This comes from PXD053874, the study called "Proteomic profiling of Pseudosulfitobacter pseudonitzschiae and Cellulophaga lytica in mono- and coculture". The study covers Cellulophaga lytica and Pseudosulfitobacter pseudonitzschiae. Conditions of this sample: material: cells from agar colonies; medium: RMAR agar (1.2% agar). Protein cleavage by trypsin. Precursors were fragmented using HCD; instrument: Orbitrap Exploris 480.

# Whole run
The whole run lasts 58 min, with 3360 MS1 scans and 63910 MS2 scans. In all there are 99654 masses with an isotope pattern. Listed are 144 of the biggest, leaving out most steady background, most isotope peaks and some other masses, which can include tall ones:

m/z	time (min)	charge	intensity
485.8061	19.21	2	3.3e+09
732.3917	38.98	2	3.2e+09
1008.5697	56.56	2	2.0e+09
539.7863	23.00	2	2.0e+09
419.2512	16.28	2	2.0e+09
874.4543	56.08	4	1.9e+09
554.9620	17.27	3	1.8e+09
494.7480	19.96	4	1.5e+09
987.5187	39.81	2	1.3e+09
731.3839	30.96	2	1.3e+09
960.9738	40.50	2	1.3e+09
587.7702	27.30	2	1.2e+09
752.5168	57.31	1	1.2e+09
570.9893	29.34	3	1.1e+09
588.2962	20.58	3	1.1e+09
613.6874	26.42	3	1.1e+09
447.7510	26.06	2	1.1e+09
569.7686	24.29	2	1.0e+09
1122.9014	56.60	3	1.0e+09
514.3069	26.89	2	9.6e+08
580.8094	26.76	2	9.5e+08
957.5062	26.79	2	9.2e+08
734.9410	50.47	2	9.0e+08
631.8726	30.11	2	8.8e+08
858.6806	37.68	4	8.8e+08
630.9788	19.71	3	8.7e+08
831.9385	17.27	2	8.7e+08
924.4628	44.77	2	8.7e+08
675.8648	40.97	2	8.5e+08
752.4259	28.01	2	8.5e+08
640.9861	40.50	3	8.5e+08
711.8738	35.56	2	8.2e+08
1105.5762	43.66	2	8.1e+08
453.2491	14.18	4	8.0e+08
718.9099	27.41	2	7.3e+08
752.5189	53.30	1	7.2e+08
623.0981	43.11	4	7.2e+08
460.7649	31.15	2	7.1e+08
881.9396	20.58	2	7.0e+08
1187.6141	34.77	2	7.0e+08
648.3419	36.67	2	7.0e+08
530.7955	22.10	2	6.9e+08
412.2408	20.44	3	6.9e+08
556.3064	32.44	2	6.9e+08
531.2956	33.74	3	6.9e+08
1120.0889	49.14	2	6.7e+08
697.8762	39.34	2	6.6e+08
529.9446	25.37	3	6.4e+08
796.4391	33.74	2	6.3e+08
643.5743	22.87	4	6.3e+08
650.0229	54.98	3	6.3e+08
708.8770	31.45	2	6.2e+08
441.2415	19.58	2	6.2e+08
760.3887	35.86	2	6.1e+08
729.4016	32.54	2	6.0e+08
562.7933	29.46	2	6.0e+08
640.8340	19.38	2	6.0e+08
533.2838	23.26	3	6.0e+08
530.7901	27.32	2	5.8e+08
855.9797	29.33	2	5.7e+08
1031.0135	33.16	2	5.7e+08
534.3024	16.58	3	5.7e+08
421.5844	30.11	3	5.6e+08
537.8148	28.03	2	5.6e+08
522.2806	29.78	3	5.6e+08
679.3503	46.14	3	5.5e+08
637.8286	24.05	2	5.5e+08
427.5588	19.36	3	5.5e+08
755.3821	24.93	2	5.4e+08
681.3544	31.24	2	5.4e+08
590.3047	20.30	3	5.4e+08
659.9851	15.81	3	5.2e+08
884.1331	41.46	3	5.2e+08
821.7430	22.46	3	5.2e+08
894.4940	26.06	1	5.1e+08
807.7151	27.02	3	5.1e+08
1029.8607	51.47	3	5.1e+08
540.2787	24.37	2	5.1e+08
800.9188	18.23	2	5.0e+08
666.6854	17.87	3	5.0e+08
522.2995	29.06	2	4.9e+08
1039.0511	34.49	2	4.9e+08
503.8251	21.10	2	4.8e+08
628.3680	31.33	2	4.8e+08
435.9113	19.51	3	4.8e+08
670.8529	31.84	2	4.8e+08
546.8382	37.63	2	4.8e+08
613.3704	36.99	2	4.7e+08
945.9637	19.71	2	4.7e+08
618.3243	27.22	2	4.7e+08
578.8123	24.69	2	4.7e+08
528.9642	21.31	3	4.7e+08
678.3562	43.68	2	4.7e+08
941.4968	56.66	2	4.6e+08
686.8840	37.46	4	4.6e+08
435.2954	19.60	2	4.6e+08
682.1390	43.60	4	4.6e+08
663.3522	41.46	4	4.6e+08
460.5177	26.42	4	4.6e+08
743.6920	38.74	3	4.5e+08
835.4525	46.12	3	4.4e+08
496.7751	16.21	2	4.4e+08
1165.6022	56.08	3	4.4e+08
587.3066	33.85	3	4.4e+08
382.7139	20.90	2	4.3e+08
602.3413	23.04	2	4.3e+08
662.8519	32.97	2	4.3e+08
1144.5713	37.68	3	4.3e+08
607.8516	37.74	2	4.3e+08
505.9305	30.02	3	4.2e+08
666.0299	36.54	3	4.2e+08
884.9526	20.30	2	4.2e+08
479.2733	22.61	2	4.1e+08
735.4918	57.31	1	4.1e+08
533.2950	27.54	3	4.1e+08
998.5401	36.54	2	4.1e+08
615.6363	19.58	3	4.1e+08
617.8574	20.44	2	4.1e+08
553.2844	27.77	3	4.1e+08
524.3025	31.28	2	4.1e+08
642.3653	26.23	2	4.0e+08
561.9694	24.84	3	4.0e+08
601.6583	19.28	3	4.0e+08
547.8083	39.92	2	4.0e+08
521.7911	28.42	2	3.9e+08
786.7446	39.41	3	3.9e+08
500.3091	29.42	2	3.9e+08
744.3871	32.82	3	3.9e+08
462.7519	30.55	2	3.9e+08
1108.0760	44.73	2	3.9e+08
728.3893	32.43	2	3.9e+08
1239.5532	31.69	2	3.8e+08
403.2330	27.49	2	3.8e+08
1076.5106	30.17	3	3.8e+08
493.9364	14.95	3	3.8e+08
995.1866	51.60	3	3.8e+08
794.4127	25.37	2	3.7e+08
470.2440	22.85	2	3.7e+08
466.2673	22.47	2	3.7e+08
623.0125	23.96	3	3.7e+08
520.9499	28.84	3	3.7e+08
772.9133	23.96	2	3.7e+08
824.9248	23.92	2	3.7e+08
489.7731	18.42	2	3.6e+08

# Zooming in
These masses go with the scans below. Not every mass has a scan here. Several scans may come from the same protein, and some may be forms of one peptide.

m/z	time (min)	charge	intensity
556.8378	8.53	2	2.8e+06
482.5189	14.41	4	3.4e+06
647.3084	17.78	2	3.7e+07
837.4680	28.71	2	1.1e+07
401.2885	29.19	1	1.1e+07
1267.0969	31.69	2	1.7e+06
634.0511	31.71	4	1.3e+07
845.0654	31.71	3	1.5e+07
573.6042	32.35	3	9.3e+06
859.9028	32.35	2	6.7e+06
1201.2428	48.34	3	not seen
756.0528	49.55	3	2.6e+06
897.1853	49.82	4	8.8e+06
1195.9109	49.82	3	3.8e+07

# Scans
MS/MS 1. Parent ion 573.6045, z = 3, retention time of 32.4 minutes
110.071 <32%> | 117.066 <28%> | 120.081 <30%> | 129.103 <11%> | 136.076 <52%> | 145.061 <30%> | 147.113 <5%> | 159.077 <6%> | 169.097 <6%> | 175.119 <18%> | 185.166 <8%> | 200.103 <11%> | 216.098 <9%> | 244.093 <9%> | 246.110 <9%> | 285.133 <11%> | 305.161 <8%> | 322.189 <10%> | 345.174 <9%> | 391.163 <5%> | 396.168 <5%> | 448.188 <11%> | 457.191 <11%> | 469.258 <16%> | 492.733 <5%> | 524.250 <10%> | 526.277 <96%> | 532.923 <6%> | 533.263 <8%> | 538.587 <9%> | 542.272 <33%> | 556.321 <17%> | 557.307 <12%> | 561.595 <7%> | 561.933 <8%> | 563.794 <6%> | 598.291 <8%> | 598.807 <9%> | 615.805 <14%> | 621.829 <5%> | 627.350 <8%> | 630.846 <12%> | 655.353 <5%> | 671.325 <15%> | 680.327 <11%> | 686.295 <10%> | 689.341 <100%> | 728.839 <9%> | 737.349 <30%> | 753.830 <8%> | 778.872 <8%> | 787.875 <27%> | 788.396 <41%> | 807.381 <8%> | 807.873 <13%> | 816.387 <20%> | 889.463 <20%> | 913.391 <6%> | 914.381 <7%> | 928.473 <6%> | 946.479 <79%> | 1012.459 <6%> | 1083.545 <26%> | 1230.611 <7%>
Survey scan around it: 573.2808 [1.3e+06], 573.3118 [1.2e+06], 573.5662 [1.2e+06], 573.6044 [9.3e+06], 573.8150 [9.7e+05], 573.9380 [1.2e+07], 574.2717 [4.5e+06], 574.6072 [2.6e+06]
Call: SGTNEFHGTVYGFFR [high]
Fragment assignments:
110.071 → immonium H
117.066 → a2
120.081 → immonium F
136.076 → immonium Y
145.061 → b2
159.077 → internal GT
175.119 → y1
216.098 → internal TN
244.093 → internal NE
246.110 → b3
285.133 → internal FH
305.161 → y2-NH3
322.189 → y2
345.174 → y5++
391.163 → internal NEF
457.191 → b9-H2O++
469.258 → y3
526.277 → y4
533.263 → y9-H2O++
542.272 → y9++
615.805 → y10++
671.325 → y11-H2O++
680.327 → y11++
689.341 → y5
728.839 → y12-NH3++
737.349 → y12++
778.872 → y13-H2O++
787.875 → y13++
807.381 → y14-H2O++
807.873 → y14-NH3++
816.387 → y14++
889.463 → y7
913.391 → b9-H2O
928.473 → y8-H2O
946.479 → y8
1012.459 → b10-H2O
1083.545 → y9
1230.611 → y10

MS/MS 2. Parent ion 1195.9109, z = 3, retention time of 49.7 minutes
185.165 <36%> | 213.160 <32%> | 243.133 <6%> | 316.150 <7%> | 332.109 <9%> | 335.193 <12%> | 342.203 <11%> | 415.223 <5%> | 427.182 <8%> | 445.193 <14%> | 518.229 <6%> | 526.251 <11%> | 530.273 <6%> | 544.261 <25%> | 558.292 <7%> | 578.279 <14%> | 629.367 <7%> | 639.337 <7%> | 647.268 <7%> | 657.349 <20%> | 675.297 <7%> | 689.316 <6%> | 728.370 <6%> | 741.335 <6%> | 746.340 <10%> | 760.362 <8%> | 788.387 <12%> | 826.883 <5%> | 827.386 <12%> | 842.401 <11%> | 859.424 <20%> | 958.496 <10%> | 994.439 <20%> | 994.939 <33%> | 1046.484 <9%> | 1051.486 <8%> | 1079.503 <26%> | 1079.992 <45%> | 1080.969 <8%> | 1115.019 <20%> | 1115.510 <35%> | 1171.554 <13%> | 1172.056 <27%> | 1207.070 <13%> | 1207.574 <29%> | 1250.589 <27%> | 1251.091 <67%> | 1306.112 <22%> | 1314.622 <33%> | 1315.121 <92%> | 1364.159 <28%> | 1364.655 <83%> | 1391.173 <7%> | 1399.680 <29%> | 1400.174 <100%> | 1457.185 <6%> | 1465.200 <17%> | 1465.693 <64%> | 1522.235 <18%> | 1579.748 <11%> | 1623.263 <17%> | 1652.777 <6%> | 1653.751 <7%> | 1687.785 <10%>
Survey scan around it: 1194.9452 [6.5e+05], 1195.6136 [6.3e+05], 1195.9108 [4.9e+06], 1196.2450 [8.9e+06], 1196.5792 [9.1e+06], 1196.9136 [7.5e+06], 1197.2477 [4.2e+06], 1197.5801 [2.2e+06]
Call: VLESDLMAVQSALAGIGYDTGRYEGFTYGGESTK [high]
Fragment assignments:
185.165 → a2
213.160 → b2
316.150 → internal SDL
332.109 → internal ESD
335.193 → y3
342.203 → b3
445.193 → internal LESD
526.251 → b5-H2O
544.261 → b5
578.279 → y6
639.337 → b6-H2O
657.349 → b6
741.335 → y7
788.387 → b7
826.883 → y15++
842.401 → y8
859.424 → b8
958.496 → b9
994.439 → y18++
994.939 → y18++ M+1
1046.484 → y10
1079.503 → y20++
1115.019 → y21++
1171.554 → y22++
1172.056 → y22++ M+1
1207.070 → y23++
1207.574 → y23++ M+1
1250.589 → y24++
1251.091 → y24++ M+1
1306.112 → y25-NH3++
1314.622 → y25++
1315.121 → y25++ M+1
1364.159 → y26++
1364.655 → y26++ M+1
1391.173 → y27-NH3++
1399.680 → y27++
1465.200 → y28++
1652.777 → y15

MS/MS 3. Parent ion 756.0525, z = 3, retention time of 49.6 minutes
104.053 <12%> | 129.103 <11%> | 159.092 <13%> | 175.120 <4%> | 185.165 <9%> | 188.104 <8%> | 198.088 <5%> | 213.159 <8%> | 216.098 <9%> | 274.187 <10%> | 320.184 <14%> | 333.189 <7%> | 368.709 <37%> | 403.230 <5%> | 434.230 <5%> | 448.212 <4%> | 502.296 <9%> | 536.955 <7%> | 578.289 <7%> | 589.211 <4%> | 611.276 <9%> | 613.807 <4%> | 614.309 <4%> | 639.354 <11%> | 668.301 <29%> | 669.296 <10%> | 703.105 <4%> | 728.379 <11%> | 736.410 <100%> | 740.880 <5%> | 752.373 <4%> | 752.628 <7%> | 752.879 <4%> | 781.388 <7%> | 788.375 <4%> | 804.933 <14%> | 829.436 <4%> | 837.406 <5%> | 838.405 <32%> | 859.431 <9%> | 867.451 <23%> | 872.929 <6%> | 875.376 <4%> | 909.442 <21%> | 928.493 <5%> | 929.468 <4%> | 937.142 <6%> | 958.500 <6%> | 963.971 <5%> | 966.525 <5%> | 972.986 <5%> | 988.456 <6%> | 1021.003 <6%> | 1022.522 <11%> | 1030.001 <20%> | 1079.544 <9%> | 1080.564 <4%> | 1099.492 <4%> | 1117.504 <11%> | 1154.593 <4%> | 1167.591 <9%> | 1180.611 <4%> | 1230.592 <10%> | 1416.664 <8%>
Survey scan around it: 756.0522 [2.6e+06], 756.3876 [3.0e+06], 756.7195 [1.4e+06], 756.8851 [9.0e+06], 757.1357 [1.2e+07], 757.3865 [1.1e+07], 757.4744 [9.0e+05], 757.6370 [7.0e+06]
Compared with scan 2, the neutral mass is about 1319.58 Da lighter. The peaks in common include that scan's b2, b7, b8 and b9.
Call: VLESDLMAVQSALAGIGYDTGR [high]
Fragment assignments:
104.053 → immonium M
175.120 → y1
185.165 → a2
213.159 → b2
216.098 → y4-NH3++
333.189 → y3
448.212 → y4
611.276 → y5
668.301 → y6
781.388 → y7
788.375 → b7
838.405 → y8
859.431 → b8
909.442 → y9
958.500 → b9
1022.522 → y10
1180.611 → y12
Probable second peptide in the scan: NTDEEKSALELWKEALSNVMPHVEVR (4+, m/z 756.88): y2 274.187, y3 403.230, y4 502.296, b5 589.211, y5 639.354, y6 736.410, y7 867.451, b8 875.376, y8 966.525, b9 988.456, y9 1080.564, b10 1117.504, y10 1167.591, b11 1230.592, b12 1416.664

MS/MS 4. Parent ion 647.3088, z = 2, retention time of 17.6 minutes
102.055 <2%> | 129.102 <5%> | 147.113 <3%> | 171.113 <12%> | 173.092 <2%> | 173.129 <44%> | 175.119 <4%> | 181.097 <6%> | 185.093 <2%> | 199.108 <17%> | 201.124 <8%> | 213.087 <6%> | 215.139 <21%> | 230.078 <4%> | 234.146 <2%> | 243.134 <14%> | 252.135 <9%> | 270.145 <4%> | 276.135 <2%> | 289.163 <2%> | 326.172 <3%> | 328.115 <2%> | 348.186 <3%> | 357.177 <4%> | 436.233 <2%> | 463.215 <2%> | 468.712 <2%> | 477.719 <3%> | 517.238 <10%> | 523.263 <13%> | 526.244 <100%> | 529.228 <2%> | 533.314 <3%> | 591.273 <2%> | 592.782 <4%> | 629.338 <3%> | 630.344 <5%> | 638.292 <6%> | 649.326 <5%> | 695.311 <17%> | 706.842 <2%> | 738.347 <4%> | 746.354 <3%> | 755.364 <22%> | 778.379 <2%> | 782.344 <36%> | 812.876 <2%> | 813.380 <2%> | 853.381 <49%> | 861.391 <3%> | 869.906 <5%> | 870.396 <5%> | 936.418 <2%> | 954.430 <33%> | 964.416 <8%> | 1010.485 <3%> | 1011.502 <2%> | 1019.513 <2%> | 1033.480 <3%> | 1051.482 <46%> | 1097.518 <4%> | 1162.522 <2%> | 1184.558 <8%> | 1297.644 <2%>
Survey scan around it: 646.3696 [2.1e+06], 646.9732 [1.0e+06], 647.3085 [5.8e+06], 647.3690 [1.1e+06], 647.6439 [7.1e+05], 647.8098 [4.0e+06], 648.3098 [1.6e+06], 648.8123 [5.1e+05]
Call: LEPTASGDSFGGR [high]
Fragment assignments:
102.055 → immonium E
171.113 → internal PT-CO
173.092 → internal TA
175.119 → y1
181.097 → internal PT-H2O
199.108 → internal PT
215.139 → a2
243.134 → b2
252.135 → internal PTA-H2O
270.145 → internal PTA
289.163 → y3
357.177 → internal PTAS
436.233 → y4
468.712 → y10-H2O++
477.719 → y10++
517.238 → y11-H2O++
523.263 → y5
526.244 → y11++
529.228 → internal PTASGD
638.292 → y6
695.311 → y7
782.344 → y8
853.381 → y9
936.418 → y10-H2O
954.430 → y10
1033.480 → y11-H2O
1051.482 → y11
1162.522 → y12-H2O
Probable second peptide in the scan: SINDPDLSSGSKFQDNSK (3+, m/z 646.97): y1 147.113, b2 201.124, y2 234.146, y3 348.186, y4 463.215, y5 591.273, y6 738.347, b7 755.364, y9 1010.485, y10 1097.518, y11 1184.558, y12 1297.644

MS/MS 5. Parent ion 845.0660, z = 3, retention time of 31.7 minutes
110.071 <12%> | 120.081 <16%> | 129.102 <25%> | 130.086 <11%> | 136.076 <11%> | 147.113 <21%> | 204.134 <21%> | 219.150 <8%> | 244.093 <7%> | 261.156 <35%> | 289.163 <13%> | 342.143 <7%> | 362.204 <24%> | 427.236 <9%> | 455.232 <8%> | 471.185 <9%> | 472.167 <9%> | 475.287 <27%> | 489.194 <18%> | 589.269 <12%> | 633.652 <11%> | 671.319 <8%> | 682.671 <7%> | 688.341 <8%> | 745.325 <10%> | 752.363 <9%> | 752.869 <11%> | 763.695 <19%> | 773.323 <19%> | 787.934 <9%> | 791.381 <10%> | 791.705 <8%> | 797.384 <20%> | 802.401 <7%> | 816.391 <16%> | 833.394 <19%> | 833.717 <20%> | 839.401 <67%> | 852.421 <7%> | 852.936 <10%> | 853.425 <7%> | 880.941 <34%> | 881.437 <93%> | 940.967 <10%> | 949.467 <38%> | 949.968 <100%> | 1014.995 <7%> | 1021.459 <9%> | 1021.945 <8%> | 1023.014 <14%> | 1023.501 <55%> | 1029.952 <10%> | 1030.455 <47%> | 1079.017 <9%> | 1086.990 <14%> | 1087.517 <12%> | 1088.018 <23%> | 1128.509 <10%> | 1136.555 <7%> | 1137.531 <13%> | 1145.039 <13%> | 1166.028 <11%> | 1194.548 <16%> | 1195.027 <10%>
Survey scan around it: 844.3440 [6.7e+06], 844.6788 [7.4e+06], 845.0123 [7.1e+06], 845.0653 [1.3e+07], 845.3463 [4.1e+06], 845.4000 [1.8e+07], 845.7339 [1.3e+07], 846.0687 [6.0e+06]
Compared with scan 1, this peptide measures about 814.38 Da heavier. Moved by the same mass, divided by the ion's charge: scan 1's y2 to 1136.555 (y10 here), y5++ to 752.363 (y13++ here), y9++ to 949.467 (y17++ here), y11++ to 1087.517 (y19++ here).
Call: SGTNEFHGTVYGFFRNEDLTGGK [high]
Fragment assignments:
110.071 → immonium H
120.081 → immonium F
129.102 → y1-H2O
130.086 → y1-NH3
136.076 → immonium Y
147.113 → y1
204.134 → y2
244.093 → internal NE
261.156 → y3
342.143 → b4-H2O
362.204 → y4
471.185 → b5-H2O
472.167 → b5-NH3
475.287 → y5
489.194 → b5
745.325 → a7
752.363 → y13++
752.869 → y13++ M+1
773.323 → b7
833.394 → y8
852.421 → y15++
880.941 → y16++
949.467 → y17++
1029.952 → b18++
1030.455 → b10
1079.017 → y19-NH3++
1087.517 → y19++
1088.018 → y19++ M+1
1128.509 → b20-NH3++
1136.555 → y10

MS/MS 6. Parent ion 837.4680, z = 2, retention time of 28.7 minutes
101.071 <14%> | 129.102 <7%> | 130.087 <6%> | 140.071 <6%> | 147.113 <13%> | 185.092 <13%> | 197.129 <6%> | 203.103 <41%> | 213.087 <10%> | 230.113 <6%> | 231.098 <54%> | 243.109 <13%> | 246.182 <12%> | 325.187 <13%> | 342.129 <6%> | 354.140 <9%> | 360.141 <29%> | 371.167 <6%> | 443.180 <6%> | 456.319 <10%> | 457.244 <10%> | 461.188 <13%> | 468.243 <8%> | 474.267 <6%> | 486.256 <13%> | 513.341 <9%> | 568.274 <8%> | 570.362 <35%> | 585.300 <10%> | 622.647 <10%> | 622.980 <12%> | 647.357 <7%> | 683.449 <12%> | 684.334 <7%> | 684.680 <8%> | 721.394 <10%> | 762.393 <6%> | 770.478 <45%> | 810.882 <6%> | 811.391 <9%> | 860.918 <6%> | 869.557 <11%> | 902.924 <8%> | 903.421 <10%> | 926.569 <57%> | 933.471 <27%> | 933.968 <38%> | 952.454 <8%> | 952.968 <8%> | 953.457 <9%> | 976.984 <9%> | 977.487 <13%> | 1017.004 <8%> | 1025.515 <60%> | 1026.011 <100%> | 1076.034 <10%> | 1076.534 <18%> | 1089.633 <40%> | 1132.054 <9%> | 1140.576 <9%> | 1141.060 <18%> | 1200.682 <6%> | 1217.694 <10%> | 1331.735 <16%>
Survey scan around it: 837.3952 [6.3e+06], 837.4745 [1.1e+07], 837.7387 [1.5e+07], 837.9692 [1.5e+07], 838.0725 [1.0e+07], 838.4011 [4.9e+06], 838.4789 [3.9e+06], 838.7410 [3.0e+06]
Call: LTQNQYGVSIGGPIVK [high]
Fragment assignments:
101.071 → immonium Q
129.102 → y1-H2O
130.087 → y1-NH3
147.113 → y1
197.129 → b2-H2O
246.182 → y2
325.187 → b3-H2O
371.167 → internal QNQ
456.319 → y4
457.244 → b4
513.341 → y5
568.274 → b5-NH3
570.362 → y6
585.300 → b5
683.449 → y7
721.394 → y14-H2O++
770.478 → y8
926.569 → y10
1089.633 → y11
1217.694 → y12
1331.735 → y13

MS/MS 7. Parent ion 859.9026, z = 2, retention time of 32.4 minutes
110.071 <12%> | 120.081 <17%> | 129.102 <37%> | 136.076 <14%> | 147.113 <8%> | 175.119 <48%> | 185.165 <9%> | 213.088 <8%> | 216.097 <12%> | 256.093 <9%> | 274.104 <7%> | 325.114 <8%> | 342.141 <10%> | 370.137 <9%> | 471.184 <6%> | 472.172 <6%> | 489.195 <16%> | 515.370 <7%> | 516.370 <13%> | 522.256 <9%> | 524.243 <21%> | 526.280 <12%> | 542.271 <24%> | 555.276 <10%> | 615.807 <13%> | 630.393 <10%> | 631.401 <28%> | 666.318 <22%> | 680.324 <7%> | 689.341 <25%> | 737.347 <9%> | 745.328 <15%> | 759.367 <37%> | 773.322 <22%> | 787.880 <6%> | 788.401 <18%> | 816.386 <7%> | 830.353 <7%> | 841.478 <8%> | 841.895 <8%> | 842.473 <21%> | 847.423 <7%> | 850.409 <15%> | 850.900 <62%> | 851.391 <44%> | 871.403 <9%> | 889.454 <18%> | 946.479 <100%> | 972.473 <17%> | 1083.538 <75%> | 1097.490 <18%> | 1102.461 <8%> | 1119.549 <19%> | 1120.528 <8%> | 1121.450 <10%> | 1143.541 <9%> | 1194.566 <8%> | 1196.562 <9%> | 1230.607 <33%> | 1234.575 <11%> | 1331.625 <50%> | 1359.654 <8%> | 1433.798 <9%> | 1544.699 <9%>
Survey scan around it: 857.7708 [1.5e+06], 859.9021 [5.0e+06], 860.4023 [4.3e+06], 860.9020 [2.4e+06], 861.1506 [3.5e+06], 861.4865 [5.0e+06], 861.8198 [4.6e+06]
Same neutral mass as scan 1, in a different charge state and at about the same time. Shared peaks include that scan's y9, y9++, y10, y10++, y11++, y12++, y13++ and y14++.
Call: SGTNEFHGTVYGFFR [high]
Fragment assignments:
110.071 → immonium H
120.081 → immonium F
136.076 → immonium Y
175.119 → y1
216.097 → internal TN
342.141 → b4-H2O
471.184 → b5-H2O
472.172 → b5-NH3
489.195 → b5
526.280 → y4
542.271 → y9++
615.807 → y10++
680.324 → y11++
689.341 → y5
737.347 → y12++
745.328 → a7
773.322 → b7
787.880 → y13++
788.401 → y6
816.386 → y14++
830.353 → b8
850.900 → parent-H2O++
851.391 → parent-NH3++
889.454 → y7
946.479 → y8
1083.538 → y9
1230.607 → y10
1359.654 → y11
1544.699 → b14

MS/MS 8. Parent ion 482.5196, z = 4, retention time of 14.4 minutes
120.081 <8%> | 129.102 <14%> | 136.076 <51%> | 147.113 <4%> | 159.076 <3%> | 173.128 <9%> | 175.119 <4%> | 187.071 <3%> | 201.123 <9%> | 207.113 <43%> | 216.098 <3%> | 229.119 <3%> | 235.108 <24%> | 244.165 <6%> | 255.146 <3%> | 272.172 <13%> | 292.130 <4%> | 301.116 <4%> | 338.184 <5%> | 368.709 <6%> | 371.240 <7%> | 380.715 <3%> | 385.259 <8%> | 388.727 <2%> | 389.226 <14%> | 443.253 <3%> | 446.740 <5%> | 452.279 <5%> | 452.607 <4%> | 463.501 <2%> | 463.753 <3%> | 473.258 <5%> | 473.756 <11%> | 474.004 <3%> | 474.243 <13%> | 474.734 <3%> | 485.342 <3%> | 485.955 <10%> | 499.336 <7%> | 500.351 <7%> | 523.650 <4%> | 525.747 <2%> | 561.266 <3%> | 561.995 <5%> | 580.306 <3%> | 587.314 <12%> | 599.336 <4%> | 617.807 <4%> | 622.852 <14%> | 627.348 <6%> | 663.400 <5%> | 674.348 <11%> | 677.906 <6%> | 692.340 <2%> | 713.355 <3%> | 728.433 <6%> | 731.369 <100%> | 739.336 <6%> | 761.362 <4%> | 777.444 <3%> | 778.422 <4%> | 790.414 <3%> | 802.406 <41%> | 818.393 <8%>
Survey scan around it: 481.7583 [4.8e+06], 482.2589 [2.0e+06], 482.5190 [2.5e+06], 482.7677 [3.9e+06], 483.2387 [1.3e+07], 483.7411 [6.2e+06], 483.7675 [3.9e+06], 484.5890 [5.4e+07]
Call: NEDLTGGKVKGEDVIKPK [fairly high]
Fragment assignments:
129.102 → y1-H2O
147.113 → y1
216.098 → a2
244.165 → y2
443.253 → y8++
452.279 → y13+++
485.342 → y4
485.955 → y14+++
523.650 → y15+++
561.995 → y16+++
677.906 → y13++
713.355 → b14-NH3++
728.433 → y14++
Probable second peptide in the scan: YAGSSDLPR (2+, m/z 483.24): y1 175.119, b2 235.108, y2 272.172, b3 292.130, y5 587.314, y6 674.348, y7 731.369, y8 802.406

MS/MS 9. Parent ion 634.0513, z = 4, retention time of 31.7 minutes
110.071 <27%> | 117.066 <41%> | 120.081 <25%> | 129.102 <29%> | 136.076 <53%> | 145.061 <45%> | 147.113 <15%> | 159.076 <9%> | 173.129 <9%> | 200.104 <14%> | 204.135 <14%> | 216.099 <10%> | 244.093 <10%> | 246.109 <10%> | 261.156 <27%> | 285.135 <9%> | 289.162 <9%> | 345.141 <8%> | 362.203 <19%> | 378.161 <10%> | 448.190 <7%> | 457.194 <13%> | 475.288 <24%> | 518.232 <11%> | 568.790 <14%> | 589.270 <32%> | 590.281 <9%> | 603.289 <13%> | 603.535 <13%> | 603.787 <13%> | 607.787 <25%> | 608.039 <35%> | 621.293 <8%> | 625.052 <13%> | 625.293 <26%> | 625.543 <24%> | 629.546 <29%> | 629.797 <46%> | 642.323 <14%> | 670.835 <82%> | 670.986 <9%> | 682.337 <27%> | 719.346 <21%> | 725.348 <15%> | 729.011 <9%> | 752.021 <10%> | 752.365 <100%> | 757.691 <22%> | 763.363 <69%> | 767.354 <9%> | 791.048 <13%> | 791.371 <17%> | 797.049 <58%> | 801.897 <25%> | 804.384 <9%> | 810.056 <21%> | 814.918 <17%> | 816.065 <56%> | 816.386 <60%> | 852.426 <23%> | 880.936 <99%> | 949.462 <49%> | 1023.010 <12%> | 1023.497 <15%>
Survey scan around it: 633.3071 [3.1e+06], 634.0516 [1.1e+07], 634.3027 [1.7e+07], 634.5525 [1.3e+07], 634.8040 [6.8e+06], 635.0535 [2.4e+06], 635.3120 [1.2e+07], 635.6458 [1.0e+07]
The same neutral mass as scan 5, at another charge and at about the same time. Shared peaks include that scan's y2, y3, y4, y5, y13++, y15++, y16++ and y17++.
Call: SGTNEFHGTVYGFFRNEDLTGGK [high]
Fragment assignments:
110.071 → immonium H
117.066 → a2
120.081 → immonium F
129.102 → y1-H2O
136.076 → immonium Y
145.061 → b2
147.113 → y1
159.076 → internal GT
204.135 → y2
216.099 → internal TN
244.093 → internal NE
246.109 → b3
261.156 → y3
285.135 → internal FH
345.141 → internal TNE
362.203 → y4
378.161 → b7-H2O++
457.194 → b9-H2O++
475.288 → y5
568.790 → y10++
629.546 → parent-H2O++++
629.797 → parent-NH3++++
642.323 → y11++
670.835 → y12++
682.337 → y18+++
725.348 → y19+++
752.365 → y13++
763.363 → y20+++
797.049 → y21+++
801.897 → y14++
852.426 → y15++
880.936 → y16++
949.462 → y17++

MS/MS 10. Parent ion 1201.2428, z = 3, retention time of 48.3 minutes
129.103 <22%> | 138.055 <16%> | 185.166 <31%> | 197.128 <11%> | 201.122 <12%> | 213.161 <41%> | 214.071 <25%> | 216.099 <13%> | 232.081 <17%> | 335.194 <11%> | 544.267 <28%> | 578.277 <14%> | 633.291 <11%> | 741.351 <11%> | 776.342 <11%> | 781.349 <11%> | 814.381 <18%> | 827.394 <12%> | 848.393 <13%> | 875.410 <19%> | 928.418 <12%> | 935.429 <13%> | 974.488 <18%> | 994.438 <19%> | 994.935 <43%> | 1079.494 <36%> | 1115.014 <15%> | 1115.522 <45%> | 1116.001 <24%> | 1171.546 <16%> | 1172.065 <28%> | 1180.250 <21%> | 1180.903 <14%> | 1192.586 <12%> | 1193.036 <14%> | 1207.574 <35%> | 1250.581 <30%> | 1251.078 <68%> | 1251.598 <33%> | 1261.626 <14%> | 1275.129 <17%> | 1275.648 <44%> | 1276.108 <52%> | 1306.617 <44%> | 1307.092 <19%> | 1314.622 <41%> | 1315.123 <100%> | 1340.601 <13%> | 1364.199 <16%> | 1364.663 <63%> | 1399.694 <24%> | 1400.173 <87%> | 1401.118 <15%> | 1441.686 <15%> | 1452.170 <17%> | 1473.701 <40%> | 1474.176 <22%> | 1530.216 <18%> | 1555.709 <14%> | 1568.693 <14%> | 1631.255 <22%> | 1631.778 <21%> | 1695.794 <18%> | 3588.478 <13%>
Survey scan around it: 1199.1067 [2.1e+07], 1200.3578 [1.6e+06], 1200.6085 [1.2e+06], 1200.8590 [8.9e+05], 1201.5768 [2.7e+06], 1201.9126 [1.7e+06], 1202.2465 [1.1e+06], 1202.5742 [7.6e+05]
Relative to scan 2, this peptide measures about 16.00 Da heavier. Recurring here: that scan's y7, y18++, y20++, y21++, y22++, y24++, y25++ and y27++. Shifted by that mass: that scan's b8 to 875.410, b9 to 974.488.
Call: VLESDLM[Oxidation]AVQSALAGIGYDTGRYEGFTYGGESTK [fairly high]
Fragment assignments:
129.103 → y1-H2O
185.166 → a2
213.161 → b2
335.194 → y3
544.267 → b5
578.277 → y6
741.351 → y7
875.410 → b8
974.488 → b9
994.438 → y18++
994.935 → y18++ M+1
1079.494 → y20++
1115.014 → y21++
1171.546 → y22++
1250.581 → y24++
1251.078 → y24++ M+1
1314.622 → y25++
1315.123 → y25++ M+1
1399.694 → y27++

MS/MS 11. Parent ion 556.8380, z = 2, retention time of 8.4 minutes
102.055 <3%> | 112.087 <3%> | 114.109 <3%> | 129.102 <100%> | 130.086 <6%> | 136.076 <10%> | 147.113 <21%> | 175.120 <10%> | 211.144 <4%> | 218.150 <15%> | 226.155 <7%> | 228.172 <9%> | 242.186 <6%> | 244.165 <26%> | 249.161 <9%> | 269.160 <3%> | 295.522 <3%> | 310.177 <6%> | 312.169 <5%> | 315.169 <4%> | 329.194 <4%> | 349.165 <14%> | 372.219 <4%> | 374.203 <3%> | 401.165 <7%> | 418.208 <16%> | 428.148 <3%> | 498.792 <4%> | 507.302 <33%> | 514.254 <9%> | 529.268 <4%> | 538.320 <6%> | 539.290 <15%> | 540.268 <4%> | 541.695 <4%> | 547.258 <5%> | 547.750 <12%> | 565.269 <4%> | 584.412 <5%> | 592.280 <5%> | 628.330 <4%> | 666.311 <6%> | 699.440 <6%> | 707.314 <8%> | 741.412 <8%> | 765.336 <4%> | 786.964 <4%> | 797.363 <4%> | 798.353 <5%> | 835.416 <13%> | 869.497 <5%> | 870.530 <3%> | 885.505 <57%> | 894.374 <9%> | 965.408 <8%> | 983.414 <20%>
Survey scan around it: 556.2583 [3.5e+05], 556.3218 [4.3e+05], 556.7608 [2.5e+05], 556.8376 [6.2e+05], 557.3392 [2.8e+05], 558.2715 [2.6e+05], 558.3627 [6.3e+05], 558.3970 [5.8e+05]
Call: VKGEDVIKPK [high]
Fragment assignments:
102.055 → immonium E
129.102 → y1-H2O
130.086 → y1-NH3
147.113 → y1
211.144 → b2-NH3
226.155 → y2-H2O
228.172 → b2
244.165 → y2
401.165 → internal GEDV
498.792 → y9-NH3++
507.302 → y9++
584.412 → y5
628.330 → b6
699.440 → y6
741.412 → b7
885.505 → y8
Probable second peptide in the scan: KGEMTSMEAK (2+, m/z 556.26): y2 218.150, b3 315.169, b5 547.258, y5 565.269, y6 666.311, b8 894.374, b9 965.408, y9 983.414

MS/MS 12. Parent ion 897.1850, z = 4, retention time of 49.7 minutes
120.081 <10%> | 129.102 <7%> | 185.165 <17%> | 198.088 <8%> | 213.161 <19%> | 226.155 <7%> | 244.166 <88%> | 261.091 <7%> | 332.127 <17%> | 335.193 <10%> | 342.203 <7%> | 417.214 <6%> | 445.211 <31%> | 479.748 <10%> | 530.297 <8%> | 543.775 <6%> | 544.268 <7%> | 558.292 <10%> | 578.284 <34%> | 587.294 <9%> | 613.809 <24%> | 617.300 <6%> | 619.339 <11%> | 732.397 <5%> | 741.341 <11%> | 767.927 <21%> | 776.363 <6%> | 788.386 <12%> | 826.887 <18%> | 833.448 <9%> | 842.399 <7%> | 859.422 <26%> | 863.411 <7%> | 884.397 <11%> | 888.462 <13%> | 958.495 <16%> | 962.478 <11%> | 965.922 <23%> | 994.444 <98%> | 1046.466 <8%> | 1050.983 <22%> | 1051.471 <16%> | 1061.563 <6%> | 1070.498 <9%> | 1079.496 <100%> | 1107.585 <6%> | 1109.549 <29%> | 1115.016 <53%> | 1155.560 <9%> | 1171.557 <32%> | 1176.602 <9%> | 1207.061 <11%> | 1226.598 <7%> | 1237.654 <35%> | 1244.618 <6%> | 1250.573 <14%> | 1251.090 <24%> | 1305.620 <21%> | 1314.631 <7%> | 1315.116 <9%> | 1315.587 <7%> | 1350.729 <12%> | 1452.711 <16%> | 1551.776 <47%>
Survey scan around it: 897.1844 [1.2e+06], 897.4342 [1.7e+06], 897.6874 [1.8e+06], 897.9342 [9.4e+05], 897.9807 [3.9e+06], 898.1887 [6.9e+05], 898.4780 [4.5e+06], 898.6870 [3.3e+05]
Same neutral mass as scan 2, at another charge and at about the same time. The peaks in common include that scan's y15++, y18++, y20++, y21++, y22++, y23++, y24++ and y25++.
Call: VLESDLMAVQSALAGIGYDTGRYEGFTYGGESTK [high]
Fragment assignments:
120.081 → immonium F
129.102 → y1-H2O
185.165 → a2
213.161 → b2
335.193 → y3
342.203 → b3
544.268 → b5
578.284 → y6
741.341 → y7
776.363 → y14++
788.386 → b7
826.887 → y15++
842.399 → y8
859.422 → b8
884.397 → y16++
958.495 → b9
965.922 → y17++
994.444 → y18++
1046.466 → y10
1050.983 → y19++
1070.498 → y20-H2O++
1079.496 → y20++
1115.016 → y21++
1155.560 → b11-H2O
1171.557 → y22++
1207.061 → y23++
1226.598 → b12-H2O
1244.618 → b12
1250.573 → y24++
1305.620 → y25-H2O++
1314.631 → y25++
Probable second peptide in the scan: MEALIKFVEDEFVPK (2+, m/z 897.98): y2 244.166, b2 261.091, b3 332.127, b4 445.211, y9 1109.549, b10 1176.602, y10 1237.654, y11 1350.729, b12 1452.711, b13 1551.776

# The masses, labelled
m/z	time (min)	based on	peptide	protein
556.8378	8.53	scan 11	VKGEDVIKPK	TonB-dependent receptor plug (F0RHN4)
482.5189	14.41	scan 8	NEDLTGGKVKGEDVIKPK	TonB-dependent receptor plug (F0RHN4)
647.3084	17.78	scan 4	LEPTASGDSFGGR	TonB-dependent receptor plug (F0RHN4)
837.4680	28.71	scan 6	LTQNQYGVSIGGPIVK	TonB-dependent receptor plug (F0RHN4)
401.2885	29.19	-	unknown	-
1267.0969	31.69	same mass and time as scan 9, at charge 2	SGTNEFHGTVYGFFRNEDLTGGK	TonB-dependent receptor plug (F0RHN4)
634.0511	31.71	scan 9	SGTNEFHGTVYGFFRNEDLTGGK	TonB-dependent receptor plug (F0RHN4)
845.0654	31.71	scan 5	SGTNEFHGTVYGFFRNEDLTGGK	TonB-dependent receptor plug (F0RHN4)
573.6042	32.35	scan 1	SGTNEFHGTVYGFFR	TonB-dependent receptor plug (F0RHN4)
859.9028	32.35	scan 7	SGTNEFHGTVYGFFR	TonB-dependent receptor plug (F0RHN4)
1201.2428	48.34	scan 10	VLESDLM[Oxidation]AVQSALAGIGYDTGRYEGFTYGGESTK	TonB-dependent receptor plug (F0RHN4)
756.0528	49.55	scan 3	VLESDLMAVQSALAGIGYDTGR	TonB-dependent receptor plug (F0RHN4)
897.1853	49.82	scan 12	VLESDLMAVQSALAGIGYDTGRYEGFTYGGESTK	TonB-dependent receptor plug (F0RHN4)
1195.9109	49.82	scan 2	VLESDLMAVQSALAGIGYDTGRYEGFTYGGESTK	TonB-dependent receptor plug (F0RHN4)

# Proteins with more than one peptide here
- Scans 1, 2, 3, 4, 5, 6, 7, 8, 9, 10, 11 and 12: 8 peptides of TonB-dependent receptor plug (Celly_0308, F0RHN4). These scans cover residues 159-171, 238-286 and 322-355 of its 1051 residues.